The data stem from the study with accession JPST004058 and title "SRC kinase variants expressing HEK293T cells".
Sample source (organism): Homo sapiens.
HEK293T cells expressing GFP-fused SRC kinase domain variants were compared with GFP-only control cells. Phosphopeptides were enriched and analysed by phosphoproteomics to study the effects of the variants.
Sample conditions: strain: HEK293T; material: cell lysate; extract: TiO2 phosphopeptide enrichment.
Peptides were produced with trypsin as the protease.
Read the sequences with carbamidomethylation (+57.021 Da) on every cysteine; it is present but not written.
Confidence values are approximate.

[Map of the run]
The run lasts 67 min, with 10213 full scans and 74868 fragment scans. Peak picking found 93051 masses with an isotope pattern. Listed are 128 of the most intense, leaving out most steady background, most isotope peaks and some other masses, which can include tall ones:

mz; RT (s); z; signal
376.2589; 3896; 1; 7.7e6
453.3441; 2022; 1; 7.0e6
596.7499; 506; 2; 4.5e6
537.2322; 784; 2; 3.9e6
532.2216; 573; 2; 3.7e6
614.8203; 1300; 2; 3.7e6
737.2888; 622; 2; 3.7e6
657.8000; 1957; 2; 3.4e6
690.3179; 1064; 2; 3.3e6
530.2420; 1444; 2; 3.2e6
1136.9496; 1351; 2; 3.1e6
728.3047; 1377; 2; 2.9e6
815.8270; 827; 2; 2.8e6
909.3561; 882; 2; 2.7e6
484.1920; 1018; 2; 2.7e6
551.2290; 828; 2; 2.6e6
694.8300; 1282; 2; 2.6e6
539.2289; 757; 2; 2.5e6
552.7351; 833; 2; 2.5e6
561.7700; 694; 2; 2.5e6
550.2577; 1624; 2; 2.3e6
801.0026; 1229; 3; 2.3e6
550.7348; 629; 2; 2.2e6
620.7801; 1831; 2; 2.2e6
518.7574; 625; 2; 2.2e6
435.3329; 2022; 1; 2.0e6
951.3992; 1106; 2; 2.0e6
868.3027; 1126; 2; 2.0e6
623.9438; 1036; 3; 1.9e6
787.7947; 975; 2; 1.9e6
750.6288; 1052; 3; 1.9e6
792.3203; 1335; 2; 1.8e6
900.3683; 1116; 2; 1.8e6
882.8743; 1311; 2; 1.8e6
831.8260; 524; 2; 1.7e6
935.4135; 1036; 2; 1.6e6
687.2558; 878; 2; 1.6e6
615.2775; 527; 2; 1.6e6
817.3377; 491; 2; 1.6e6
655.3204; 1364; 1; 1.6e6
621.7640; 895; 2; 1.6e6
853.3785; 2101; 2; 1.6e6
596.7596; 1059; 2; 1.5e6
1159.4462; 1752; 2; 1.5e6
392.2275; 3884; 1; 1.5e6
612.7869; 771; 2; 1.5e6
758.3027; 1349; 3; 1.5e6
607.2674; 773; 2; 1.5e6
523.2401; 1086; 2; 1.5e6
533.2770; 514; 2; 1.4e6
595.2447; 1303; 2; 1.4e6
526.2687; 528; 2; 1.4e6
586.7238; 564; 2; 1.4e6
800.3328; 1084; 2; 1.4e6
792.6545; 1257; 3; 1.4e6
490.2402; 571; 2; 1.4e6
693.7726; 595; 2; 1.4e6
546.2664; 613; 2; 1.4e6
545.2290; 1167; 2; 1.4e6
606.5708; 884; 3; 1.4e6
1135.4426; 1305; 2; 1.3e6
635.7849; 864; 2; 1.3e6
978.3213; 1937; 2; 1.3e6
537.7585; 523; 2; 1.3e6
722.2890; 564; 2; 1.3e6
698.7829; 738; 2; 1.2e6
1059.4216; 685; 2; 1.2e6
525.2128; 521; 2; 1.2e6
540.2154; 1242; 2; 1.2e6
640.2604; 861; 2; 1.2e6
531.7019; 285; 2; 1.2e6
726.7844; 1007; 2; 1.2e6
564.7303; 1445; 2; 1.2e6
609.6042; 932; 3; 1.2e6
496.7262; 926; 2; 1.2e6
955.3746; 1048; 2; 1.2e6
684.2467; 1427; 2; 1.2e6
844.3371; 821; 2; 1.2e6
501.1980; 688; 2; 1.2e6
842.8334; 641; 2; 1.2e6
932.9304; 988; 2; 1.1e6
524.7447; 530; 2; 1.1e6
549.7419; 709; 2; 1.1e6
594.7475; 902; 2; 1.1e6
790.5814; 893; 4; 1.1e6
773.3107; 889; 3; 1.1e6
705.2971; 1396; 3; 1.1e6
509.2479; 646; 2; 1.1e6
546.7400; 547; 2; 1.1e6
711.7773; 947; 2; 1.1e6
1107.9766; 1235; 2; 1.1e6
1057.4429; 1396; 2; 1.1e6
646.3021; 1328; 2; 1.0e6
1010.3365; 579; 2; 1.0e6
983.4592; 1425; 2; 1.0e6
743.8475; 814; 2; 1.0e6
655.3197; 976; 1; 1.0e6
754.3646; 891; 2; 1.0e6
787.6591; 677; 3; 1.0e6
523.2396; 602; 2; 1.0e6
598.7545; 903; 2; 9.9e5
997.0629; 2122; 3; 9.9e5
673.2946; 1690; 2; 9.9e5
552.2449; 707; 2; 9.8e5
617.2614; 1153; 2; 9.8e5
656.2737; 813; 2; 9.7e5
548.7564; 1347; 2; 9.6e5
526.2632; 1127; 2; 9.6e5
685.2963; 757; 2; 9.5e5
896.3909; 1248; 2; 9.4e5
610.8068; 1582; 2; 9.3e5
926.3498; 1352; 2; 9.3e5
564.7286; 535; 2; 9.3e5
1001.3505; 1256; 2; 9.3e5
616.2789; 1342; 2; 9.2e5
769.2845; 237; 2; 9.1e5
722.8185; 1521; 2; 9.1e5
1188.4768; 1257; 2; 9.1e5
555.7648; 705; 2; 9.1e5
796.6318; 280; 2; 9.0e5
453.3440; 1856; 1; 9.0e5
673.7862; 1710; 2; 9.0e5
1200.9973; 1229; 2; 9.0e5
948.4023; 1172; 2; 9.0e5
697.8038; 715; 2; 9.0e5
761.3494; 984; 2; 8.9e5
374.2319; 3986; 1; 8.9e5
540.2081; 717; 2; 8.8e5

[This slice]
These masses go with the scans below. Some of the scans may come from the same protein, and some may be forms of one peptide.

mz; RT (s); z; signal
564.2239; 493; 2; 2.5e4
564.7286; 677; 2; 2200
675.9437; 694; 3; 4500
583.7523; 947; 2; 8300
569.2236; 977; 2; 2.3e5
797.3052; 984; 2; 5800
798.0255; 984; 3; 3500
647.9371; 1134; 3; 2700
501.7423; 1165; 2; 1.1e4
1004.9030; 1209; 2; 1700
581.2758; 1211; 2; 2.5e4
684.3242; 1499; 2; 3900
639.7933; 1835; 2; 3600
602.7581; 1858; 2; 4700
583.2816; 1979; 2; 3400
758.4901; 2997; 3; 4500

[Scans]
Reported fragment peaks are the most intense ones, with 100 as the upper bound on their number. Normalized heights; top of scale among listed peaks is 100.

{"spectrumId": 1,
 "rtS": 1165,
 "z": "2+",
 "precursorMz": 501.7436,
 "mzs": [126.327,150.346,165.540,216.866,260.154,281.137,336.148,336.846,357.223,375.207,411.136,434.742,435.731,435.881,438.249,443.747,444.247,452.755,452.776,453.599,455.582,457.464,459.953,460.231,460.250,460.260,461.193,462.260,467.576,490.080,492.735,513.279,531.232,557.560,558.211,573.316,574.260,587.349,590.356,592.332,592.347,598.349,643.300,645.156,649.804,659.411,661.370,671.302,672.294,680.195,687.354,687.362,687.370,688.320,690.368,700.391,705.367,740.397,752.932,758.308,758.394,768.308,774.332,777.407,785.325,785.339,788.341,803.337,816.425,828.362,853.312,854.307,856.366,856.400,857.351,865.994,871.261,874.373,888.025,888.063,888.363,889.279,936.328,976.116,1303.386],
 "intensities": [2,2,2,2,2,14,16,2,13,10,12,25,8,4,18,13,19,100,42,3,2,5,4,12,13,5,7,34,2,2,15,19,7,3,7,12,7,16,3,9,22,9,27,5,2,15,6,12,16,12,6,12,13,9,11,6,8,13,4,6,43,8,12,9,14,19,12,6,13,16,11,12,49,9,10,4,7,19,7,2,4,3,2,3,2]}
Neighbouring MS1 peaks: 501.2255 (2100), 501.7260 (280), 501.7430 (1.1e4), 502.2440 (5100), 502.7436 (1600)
Peak annotations:
mz,ion
592.347,y_5
411.136,b_3 +RSS[Phospho]
558.211,b_4 +F
671.302,b_5 +L
336.148,b_5^2+
785.339,b_6 +N
856.366,b_7 +A
661.370,y_6-H3PO4
828.362,y_7-H2O
460.231,b_4-H3PO4
573.316,b_5-H3PO4
687.354,b_6-H3PO4
768.308,b_6-NH3
758.394,b_7-H3PO4
643.300,a_5
452.755,p-H3PO4^2+
492.735,p-H2O^2+
375.207,internal-FLN
Possible sequences:
#1 RSS[Phospho]FLNAK | 65%
#2 RS[Phospho]SFLNAK | 25%
Same sequence; the site is what is uncertain.
Source protein: Rap guanine nucleotide exchange factor 2 (RAPGEF2, Q9Y4G8)

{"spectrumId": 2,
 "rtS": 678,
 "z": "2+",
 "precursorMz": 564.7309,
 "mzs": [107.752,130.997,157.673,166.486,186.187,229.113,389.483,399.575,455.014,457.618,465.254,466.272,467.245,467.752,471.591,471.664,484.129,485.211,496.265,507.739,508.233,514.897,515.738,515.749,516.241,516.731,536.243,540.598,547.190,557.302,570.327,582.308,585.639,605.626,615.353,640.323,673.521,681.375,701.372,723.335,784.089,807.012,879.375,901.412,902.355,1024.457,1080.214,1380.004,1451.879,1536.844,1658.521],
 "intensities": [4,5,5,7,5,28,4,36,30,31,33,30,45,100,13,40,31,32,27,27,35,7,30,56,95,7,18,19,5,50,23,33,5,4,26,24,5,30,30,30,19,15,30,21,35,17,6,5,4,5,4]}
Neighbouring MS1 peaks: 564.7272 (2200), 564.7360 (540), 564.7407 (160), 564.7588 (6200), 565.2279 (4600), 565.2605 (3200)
Peak annotations: nothing assigned
Possible sequences: unknown

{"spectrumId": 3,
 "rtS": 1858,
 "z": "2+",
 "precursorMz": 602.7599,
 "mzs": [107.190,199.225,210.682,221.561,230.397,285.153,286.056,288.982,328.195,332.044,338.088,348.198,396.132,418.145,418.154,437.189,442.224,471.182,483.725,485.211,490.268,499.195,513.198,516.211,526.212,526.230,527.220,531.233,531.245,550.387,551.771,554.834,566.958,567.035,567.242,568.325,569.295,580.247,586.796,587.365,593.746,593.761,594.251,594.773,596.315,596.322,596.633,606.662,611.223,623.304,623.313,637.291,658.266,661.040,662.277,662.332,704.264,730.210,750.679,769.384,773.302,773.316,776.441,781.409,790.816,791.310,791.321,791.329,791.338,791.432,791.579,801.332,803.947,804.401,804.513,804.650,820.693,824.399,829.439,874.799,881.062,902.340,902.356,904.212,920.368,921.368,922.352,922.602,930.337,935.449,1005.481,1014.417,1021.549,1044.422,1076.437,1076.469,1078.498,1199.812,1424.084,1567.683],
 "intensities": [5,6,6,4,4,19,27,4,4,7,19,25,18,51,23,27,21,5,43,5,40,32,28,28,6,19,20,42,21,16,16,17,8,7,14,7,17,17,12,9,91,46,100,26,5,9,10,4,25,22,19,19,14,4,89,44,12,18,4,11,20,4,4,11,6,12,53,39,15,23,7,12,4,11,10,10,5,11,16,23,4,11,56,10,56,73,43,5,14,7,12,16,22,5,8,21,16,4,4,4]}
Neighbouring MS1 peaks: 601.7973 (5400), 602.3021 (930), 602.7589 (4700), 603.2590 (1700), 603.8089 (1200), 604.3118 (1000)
Peak annotations:
mz,ion
418.145,y_2 +Y[Phospho]R
531.233,y_3 +L
662.277,y_4 +M
791.321,y_5 +E
920.368,y_6 +E
1076.437,y_8 +GV
285.153,b_3 +QGV
773.302,y_5-H2O
902.340,y_6-H2O
526.212,b_5-NH3
593.746,p-H2O^2+
594.251,p-NH3^2+
Possible sequences:
#1 QGVEEMLY[Phospho]R | 99%
Source protein: Condensin-2 complex subunit G2 (NCAPG2, Q86XI2)

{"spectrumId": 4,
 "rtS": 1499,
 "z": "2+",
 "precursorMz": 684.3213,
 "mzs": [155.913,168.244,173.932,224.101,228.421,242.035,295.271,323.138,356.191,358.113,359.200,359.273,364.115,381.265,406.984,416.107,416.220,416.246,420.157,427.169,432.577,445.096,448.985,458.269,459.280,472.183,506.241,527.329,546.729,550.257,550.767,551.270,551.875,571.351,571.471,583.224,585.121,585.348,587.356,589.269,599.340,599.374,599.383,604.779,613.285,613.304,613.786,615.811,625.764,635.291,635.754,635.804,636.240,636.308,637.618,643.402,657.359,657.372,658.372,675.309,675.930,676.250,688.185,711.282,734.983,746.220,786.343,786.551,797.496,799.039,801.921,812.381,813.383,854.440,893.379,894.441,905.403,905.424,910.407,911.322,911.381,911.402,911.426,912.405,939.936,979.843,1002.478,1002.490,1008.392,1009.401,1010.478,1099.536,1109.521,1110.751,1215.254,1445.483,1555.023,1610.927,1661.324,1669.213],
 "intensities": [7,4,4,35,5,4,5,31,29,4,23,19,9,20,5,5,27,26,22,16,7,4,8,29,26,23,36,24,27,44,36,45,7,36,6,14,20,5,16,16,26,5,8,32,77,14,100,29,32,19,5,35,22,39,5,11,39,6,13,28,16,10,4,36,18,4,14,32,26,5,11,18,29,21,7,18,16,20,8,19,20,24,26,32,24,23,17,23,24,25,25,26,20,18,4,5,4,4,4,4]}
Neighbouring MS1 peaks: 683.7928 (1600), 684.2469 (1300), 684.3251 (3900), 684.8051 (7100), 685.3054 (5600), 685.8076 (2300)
Peak annotations:
mz,ion
416.220,y_4
583.224,y_5 +S[Phospho]
711.282,y_6 +Q
911.402,y_8 +SL
1010.478,y_9 +V
1109.521,y_10 +V
657.359,b_7
613.304,y_6-H3PO4
893.379,y_8-H2O
854.440,b_9-H3PO4
675.309,p-H2O^2+
Possible sequences:
#1 NGSVVSLQS[Phospho]PGSR | 85%
Source protein: DNA-binding protein RFX7 (RFX7, Q2KHR2)

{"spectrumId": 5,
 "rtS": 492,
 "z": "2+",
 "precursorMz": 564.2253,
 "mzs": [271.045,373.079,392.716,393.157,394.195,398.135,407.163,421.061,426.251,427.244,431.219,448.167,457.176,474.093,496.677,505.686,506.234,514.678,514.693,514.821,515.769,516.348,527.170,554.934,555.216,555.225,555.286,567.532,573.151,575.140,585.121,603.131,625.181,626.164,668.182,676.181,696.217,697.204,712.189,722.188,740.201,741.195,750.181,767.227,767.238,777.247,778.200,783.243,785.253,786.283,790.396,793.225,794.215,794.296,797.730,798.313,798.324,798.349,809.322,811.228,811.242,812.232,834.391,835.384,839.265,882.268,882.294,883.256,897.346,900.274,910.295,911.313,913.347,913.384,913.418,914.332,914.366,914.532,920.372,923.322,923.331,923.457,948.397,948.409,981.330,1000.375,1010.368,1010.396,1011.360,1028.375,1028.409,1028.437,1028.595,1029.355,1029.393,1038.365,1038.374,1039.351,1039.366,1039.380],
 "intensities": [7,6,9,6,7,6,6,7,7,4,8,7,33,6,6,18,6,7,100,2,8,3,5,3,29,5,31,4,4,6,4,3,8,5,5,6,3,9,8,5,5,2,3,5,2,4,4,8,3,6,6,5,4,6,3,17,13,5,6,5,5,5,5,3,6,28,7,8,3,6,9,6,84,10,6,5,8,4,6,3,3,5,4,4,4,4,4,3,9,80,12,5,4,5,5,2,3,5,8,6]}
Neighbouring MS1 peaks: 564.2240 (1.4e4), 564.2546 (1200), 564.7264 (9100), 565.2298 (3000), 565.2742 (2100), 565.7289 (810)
Peak annotations:
mz,ion
426.251,y_4
555.286,y_5 +E
798.313,y_6 +Y[Phospho]
913.347,y_7 +D
457.176,y_7^2+
1028.375,y_8 +D
514.693,y_8^2+
573.151,b_4
839.265,b_6 +EH
910.295,b_7 +A
981.330,b_8 +A
448.167,y_7-H2O^2+
1010.368,y_8-H2O
1011.360,y_8-NH3
505.686,y_8-H2O^2+
555.216,p-H2O^2+
373.079,internal-Y[Phospho]E
474.093,internal-DDY[Phospho]
603.131,internal-DDY[Phospho]E
Possible sequences:
#1 VDDY[Phospho]EHAAK | 99%
Source protein: mRNA cap guanine-N(7) methyltransferase (RNMT, O43148)

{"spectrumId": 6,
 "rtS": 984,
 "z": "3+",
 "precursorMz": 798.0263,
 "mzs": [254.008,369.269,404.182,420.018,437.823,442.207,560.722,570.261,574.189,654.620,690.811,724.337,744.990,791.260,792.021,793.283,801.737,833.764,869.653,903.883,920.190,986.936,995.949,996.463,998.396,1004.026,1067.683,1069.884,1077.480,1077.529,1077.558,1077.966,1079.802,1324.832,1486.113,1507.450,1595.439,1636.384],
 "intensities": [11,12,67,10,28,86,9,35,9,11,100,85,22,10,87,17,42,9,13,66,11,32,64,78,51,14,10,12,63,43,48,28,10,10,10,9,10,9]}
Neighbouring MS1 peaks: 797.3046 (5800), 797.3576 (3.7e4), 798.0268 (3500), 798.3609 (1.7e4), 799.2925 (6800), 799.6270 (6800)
Peak annotations:
mz,ion
690.811,y_10^2+
995.949,y_16^2+
1077.480,y_17^2+ +Y
442.207,b_8^2+
986.936,y_16-H2O^2+
792.021,p-H2O^3+
Possible sequences:
#1 THYPAQQGEY[Phospho]QTHQPVYHK | 60%
#2 THYPAQQGEYQTHQPVY[Phospho]HK | 30%
Same sequence; the site is what is uncertain.
Source protein: BAG family molecular chaperone regulator 3 (BAG3, O95817)

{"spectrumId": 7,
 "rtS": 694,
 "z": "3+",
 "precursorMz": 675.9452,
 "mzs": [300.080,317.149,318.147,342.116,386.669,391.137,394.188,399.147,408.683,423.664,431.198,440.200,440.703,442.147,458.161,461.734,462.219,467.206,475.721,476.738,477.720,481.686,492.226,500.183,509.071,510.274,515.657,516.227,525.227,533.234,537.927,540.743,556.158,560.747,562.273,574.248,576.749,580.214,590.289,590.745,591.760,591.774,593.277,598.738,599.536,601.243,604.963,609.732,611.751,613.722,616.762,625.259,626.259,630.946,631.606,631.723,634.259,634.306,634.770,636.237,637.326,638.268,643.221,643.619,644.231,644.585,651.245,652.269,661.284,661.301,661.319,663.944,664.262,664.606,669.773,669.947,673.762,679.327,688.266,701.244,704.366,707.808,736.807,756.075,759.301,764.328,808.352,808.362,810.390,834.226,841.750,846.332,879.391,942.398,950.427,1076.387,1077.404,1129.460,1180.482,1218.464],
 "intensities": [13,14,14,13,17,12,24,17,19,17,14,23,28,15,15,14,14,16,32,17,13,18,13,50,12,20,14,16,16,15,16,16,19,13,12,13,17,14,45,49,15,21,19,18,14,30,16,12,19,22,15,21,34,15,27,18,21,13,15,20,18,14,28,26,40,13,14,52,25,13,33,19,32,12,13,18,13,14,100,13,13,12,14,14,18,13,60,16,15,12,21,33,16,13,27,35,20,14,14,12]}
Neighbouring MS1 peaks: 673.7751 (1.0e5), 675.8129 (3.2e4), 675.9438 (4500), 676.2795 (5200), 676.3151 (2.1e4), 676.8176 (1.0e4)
Peak annotations:
mz,ion
342.116,y_2 +S[Phospho]R
500.183,y_4 +TG
601.243,y_5 +T
688.266,y_6 +S
759.301,y_7 +A
846.332,y_8 +S
423.664,y_8^2+
1076.387,y_10 +DD
1218.464,y_12 +AA
609.732,y_12^2+
673.762,y_13^2+ +Q
492.226,b_4
808.362,b_7 +TSQ
879.391,b_8 +A
440.200,b_8^2+
950.427,b_9 +A
475.721,b_9^2+
533.234,b_10^2+ +D
1180.482,b_11 +D
590.745,b_11^2+
634.259,b_12^2+ +S
669.773,b_13^2+ +A
590.289,y_6-H3PO4
661.319,y_7-H3PO4
525.227,y_11-H3PO4^2+
560.747,y_12-H3PO4^2+
431.198,b_8-H2O^2+
467.206,b_9-NH3^2+
625.259,b_12-H2O^2+
669.947,p-H2O^3+
Possible sequences:
#1 YRGDTSQAADDSASTTGS[Phospho]R | 70%
#2 YRGDTSQAADDSASTT[Phospho]GSR | 20%
Same sequence; the site is what is uncertain.
Source protein: Zinc finger and BTB domain-containing protein 1 (ZBTB1, Q9Y2K1)

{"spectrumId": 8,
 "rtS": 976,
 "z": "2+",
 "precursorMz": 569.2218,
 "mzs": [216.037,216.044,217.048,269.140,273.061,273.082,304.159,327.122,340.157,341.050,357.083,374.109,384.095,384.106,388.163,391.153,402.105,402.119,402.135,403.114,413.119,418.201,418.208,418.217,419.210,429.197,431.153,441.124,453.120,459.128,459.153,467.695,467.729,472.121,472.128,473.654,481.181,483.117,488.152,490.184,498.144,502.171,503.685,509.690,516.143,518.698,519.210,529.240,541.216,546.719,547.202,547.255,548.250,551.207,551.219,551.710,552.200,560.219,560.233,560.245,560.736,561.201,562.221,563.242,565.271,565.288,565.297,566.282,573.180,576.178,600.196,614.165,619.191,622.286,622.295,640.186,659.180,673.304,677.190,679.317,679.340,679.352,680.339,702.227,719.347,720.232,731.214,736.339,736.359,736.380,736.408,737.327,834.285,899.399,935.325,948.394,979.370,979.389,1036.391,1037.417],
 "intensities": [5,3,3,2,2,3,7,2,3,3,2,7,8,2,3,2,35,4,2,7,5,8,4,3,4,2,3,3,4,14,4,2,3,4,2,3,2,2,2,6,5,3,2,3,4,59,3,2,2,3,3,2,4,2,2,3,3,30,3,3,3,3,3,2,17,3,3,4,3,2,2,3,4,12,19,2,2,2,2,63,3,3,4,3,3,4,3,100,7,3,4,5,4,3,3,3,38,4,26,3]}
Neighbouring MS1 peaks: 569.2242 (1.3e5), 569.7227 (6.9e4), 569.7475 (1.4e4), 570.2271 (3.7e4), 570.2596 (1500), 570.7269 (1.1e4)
Peak annotations:
mz,ion
304.159,y_2 +ER
418.208,y_3 +N
565.271,y_4 +F
622.295,y_5 +G
679.317,y_6 +G
340.157,y_6^2+
736.339,y_7 +G
979.370,y_8 +Y[Phospho]
490.184,y_8^2+
1036.391,y_9 +G
518.698,y_9^2+
402.105,b_3 +TGY[Phospho]
459.128,b_4 +G
516.143,b_5 +G
573.180,b_6 +G
720.232,b_7 +F
834.285,b_8 +N
547.255,y_4-H2O
548.250,y_4-NH3
481.181,y_8-H2O^2+
509.690,y_9-H2O^2+
384.095,b_3-H2O
441.124,b_4-H2O
498.144,b_5-H2O
702.227,b_7-H2O
374.109,a_3
488.152,a_5
560.219,p-H2O^2+
216.044,imm. Y(ph)
Possible sequences:
#1 TGY[Phospho]GGGFNER | 99%
Source protein: Zinc finger Ran-binding domain-containing protein 2 (ZRANB2, O95218)

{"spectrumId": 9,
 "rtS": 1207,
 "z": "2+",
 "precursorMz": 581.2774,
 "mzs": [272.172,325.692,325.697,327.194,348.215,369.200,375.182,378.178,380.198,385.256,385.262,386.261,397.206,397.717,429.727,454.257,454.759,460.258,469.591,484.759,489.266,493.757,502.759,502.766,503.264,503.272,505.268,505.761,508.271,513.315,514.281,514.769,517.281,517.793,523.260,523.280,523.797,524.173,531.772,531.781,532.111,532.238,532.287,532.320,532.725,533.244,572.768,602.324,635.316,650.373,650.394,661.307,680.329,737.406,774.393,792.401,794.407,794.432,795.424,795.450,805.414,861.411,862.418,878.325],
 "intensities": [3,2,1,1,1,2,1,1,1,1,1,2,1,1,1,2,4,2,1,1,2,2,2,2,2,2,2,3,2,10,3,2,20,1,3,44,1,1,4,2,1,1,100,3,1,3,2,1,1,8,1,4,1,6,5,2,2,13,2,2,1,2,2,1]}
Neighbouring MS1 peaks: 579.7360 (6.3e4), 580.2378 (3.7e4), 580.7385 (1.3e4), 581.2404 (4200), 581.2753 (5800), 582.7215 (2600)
Peak annotations:
mz,ion
272.172,y_2 +PR
385.256,y_3 +L
513.315,y_4 +Q
650.373,y_5 +H
325.692,y_5^2+
737.406,y_6 +S
794.432,y_7 +G
397.717,y_7^2+
454.257,y_8^2+ +L
489.266,y_9-NH3^2+
792.401,b_8-H3PO4
532.287,p-H3PO4^2+
Possible sequences:
#1 S[Phospho]SLGSHQLPR | 75%
#2 SS[Phospho]LGSHQLPR | 20%
Same sequence; the site is what is uncertain.
Source protein: BAG family molecular chaperone regulator 3 (BAG3, O95817)

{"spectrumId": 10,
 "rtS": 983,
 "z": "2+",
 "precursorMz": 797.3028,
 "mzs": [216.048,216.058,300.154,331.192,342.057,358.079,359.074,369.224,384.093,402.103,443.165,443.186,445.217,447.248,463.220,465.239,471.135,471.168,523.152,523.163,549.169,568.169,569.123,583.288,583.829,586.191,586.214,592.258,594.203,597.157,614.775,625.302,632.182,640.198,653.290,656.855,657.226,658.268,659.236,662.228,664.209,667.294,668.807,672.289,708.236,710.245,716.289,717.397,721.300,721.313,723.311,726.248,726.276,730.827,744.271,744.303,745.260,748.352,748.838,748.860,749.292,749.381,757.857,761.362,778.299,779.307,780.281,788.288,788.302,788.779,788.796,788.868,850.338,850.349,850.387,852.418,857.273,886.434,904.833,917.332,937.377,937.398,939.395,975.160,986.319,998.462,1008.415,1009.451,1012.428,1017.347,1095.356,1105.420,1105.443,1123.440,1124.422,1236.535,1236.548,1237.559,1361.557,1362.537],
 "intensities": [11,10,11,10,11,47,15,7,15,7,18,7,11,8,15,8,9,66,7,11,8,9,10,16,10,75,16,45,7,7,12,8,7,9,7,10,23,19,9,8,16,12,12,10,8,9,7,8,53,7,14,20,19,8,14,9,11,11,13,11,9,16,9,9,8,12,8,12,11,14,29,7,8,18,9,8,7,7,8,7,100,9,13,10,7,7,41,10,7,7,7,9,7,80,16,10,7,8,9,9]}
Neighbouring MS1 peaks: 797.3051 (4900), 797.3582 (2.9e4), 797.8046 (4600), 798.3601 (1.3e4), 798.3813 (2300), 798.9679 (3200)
Peak annotations:
mz,ion
463.220,y_4
592.258,y_5 +E
721.300,y_6 +E
850.338,y_7 +E
937.377,y_8 +S
1008.415,y_9 +A
1123.440,y_10 +D
1236.535,y_11 +L
358.079,b_2 +Y[Phospho]N
471.168,b_3 +L
586.191,b_4 +D
657.226,b_5 +A
744.271,b_6 +S
1105.420,y_10-H2O
640.198,b_5-NH3
726.248,b_6-H2O
443.165,a_3
788.302,p-H2O^2+
788.796,p-NH3^2+
300.154,internal-LDA
Possible sequences:
#1 Y[Phospho]NLDASEEEDSNK | 99%
Source protein: Zinc finger Ran-binding domain-containing protein 2 (ZRANB2, O95218)

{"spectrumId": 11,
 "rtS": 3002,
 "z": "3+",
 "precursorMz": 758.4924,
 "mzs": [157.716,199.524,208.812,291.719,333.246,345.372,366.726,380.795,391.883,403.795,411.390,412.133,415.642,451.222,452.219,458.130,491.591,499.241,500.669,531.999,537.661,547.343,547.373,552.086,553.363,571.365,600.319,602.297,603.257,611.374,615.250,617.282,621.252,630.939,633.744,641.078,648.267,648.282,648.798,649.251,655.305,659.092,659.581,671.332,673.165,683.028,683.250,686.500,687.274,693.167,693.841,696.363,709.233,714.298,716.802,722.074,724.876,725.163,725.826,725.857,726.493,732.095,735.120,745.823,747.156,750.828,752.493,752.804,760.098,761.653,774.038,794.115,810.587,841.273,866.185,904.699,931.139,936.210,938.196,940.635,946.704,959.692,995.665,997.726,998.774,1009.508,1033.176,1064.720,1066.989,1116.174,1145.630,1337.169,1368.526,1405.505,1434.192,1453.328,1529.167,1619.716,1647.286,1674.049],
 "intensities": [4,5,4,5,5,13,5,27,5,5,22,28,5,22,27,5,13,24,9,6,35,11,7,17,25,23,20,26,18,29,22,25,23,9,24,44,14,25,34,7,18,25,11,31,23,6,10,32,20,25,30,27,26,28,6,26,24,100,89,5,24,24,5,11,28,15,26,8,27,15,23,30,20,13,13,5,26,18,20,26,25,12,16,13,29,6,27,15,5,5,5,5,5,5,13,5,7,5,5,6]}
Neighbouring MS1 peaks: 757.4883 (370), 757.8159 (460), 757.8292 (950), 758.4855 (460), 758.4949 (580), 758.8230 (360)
Peak annotations: nothing assigned
Possible sequences: unidentified

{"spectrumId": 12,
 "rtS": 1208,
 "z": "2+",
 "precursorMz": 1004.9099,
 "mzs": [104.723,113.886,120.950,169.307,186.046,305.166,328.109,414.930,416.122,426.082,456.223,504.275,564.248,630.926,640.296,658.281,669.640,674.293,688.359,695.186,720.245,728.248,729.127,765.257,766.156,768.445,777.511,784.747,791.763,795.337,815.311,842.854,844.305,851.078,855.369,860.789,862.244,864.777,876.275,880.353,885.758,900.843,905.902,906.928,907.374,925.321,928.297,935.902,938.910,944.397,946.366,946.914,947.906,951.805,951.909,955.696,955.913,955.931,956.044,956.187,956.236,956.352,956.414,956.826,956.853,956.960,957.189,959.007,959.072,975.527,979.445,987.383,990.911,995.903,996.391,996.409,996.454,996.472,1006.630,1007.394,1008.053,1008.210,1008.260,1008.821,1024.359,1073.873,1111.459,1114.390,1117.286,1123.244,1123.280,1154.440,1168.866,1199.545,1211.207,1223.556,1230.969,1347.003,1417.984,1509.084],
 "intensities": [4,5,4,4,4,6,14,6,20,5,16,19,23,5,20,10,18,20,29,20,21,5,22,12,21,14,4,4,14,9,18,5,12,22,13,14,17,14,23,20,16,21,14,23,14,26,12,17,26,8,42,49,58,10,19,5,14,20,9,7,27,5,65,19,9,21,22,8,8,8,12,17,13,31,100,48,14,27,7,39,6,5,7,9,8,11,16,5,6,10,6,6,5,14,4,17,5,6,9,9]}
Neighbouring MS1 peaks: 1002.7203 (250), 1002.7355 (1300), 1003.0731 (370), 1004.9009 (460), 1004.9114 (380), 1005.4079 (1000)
Peak annotations:
mz,ion
504.275,y_4
688.359,y_6 +PS
855.369,y_7 +S[Phospho]
1154.440,b_10
955.913,p-H3PO4^2+
995.903,p-H2O^2+
996.391,p-NH3^2+
996.409,p-H2O^2+ 13C
Possible sequences:
#1 ERES[Phospho]SANNSVS[Phospho]PSESLR | 25%
#2 ERESS[Phospho]ANNSVS[Phospho]PSESLR | 20%
#3 ERESSANNS[Phospho]VS[Phospho]PSESLR | 5%
Same sequence; the site is what is uncertain.
Source protein: Transducin-like enhancer protein 3 (TLE3, Q04726), if the peptide is right

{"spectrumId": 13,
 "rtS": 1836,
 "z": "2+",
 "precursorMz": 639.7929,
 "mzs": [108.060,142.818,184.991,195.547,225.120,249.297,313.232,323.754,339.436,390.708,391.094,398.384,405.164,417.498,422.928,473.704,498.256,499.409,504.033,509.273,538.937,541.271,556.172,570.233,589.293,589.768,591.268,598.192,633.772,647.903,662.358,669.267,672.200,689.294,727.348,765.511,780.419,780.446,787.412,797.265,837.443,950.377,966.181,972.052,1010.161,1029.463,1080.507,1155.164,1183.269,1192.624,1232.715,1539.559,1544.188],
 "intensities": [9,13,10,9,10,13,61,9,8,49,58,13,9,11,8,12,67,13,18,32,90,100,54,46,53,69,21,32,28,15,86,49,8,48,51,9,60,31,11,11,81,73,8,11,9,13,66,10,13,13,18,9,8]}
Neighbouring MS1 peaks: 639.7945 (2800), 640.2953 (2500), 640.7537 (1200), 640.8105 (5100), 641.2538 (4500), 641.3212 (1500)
Peak annotations:
mz,ion
509.273,y_4
780.419,y_7 +ASI
837.443,y_8 +G
Possible sequences:
#1 T[Phospho]PYGASIFQSK | 70%
#2 TPY[Phospho]GASIFQSK | 15%
Same sequence; the site is what is uncertain.
Source protein: Transducin-like enhancer protein 3 (TLE3, Q04726) (or a close relative)

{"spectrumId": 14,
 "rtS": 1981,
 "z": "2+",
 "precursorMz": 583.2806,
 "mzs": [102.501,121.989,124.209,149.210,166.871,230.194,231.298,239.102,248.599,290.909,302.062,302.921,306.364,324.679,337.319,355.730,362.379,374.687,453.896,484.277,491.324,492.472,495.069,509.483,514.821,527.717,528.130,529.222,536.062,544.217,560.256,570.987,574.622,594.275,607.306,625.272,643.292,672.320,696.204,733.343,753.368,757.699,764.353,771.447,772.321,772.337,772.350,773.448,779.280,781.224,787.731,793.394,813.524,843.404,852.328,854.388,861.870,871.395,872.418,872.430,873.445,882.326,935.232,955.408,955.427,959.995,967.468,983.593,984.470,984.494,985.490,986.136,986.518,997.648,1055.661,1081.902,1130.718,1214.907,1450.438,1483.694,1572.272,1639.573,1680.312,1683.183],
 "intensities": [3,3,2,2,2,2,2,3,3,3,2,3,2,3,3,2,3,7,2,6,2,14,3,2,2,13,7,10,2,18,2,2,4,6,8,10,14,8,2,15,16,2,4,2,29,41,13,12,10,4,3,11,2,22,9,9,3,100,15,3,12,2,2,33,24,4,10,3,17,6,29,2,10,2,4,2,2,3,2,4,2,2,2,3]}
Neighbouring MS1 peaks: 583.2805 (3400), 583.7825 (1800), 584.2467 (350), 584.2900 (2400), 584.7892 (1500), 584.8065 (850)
Peak annotations:
mz,ion
643.292,b_5
772.321,b_6 +E
871.395,b_7 +V
984.470,b_8 +I
625.272,b_5-H2O
967.468,b_8-NH3
843.404,a_7
Possible sequences:
#1 KATVY[Phospho]EVIY | 70%
Source protein: Transducin-like enhancer protein 3 (TLE3, Q04726) (or a close relative), if the peptide is right

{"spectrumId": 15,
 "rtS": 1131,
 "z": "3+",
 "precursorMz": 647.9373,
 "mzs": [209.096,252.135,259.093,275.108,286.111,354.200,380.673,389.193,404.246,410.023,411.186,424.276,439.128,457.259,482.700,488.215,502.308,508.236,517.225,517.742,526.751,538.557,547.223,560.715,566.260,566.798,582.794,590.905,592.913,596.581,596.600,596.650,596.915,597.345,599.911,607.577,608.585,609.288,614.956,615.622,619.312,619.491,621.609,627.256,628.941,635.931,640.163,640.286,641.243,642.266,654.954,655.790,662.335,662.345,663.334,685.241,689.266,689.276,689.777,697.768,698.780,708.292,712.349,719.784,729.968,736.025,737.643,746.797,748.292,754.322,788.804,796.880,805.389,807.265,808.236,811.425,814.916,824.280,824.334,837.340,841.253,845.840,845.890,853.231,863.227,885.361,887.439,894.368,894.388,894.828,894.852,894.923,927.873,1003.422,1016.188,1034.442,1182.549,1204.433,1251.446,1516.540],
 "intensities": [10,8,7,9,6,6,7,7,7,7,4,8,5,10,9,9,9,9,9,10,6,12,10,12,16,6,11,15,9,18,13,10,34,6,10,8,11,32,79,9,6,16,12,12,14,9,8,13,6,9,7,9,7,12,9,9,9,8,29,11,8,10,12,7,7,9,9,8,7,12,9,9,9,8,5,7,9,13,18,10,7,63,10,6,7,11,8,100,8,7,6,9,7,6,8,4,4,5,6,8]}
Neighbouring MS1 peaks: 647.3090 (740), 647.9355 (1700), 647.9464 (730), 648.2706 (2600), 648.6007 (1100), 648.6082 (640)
Peak annotations:
mz,ion
824.334,y_6
689.276,y_10^2+
746.797,y_11^2+ +D
845.840,y_13^2+ +PT
894.368,y_14^2+ +P
596.581,y_14^3+
252.135,b_3 +GPP
788.804,y_12-NH3^2+
885.361,y_14-H2O^2+
642.266,p-NH3^3+
411.186,internal-PPTD
596.915,y_14^3+ 13C
Possible sequences:
#1 GPPPTDPY[Phospho]GRPPPY[Phospho]DR | 90%
Source protein: Cleavage and polyadenylation specificity factor subunit 6 (CPSF6, Q16630)

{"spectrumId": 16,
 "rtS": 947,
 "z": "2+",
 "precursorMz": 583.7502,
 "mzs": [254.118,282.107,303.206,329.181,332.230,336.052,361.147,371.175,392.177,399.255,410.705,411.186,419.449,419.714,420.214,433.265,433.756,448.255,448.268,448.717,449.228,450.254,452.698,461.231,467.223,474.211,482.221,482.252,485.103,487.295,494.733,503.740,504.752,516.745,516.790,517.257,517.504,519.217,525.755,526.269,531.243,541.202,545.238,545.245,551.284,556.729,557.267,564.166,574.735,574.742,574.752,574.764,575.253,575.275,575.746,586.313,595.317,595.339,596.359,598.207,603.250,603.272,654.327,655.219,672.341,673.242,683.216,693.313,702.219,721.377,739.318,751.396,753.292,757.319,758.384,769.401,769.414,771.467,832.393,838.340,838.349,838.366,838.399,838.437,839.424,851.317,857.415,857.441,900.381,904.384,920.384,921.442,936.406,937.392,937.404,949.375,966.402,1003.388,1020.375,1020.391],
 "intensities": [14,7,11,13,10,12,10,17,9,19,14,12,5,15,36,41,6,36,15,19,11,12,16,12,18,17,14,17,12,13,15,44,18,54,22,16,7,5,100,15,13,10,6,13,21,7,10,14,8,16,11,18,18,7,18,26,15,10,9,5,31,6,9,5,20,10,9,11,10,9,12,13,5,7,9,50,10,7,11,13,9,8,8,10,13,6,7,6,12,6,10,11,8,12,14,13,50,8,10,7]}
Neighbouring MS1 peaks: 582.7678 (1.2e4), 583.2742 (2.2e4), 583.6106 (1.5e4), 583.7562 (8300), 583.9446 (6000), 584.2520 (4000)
Peak annotations:
mz,ion
448.255,y_4
672.341,y_6 +SH
769.401,y_7 +P
936.406,y_8 +S[Phospho]
519.217,y_9^2+ +T
1020.375,b_9
654.327,y_6-H2O
751.396,y_7-H2O
838.437,y_8-H3PO4
419.714,y_8-H3PO4^2+
564.166,b_5-H2O
574.742,p-H2O^2+
Possible sequences:
#1 ETS[Phospho]PSHPGFK | 90%
Source protein: Transforming acidic coiled-coil-containing protein 2 (TACC2, O95359)

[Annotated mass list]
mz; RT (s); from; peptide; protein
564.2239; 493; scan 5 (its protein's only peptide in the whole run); VDDY[Phospho]EHAAK; RNMT (rests on one peptide)
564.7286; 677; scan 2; unknown; -
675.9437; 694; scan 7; YRGDTSQAADDSASTTGS[Phospho]R (site uncertain); ZBTB1
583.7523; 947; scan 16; ETS[Phospho]PSHPGFK; TACC2
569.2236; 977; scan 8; TGY[Phospho]GGGFNER; ZRANB2
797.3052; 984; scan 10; Y[Phospho]NLDASEEEDSNK; ZRANB2
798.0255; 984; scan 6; THYPAQQGEY[Phospho]QTHQPVYHK (site uncertain); BAG3
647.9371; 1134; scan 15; GPPPTDPY[Phospho]GRPPPY[Phospho]DR; CPSF6
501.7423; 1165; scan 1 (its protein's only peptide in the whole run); RSS[Phospho]FLNAK (site uncertain); RAPGEF2 (rests on one peptide)
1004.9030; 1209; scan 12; ERES[Phospho]SANNSVS[Phospho]PSESLR (only a guess); TLE3, if the peptide is right
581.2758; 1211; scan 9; S[Phospho]SLGSHQLPR (site uncertain); BAG3
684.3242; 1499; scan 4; NGSVVSLQS[Phospho]PGSR; RFX7
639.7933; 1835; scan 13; T[Phospho]PYGASIFQSK (site uncertain); TLE3 (or a close relative)
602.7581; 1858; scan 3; QGVEEMLY[Phospho]R; NCAPG2
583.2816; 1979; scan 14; KATVY[Phospho]EVIY (uncertain); TLE3 (or a close relative), if the peptide is right
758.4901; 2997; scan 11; unknown; -

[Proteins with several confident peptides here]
- Scans 6 and 9: 2 peptides of BAG family molecular chaperone regulator 3 (BAG3, O95817). These scans cover residues 194-203 and 231-249 of its 575 residues.
- Scans 8 and 10: 2 peptides of Zinc finger Ran-binding domain-containing protein 2 (ZRANB2, O95218). These scans cover residues 100-109 and 183-195 of its 330 residues.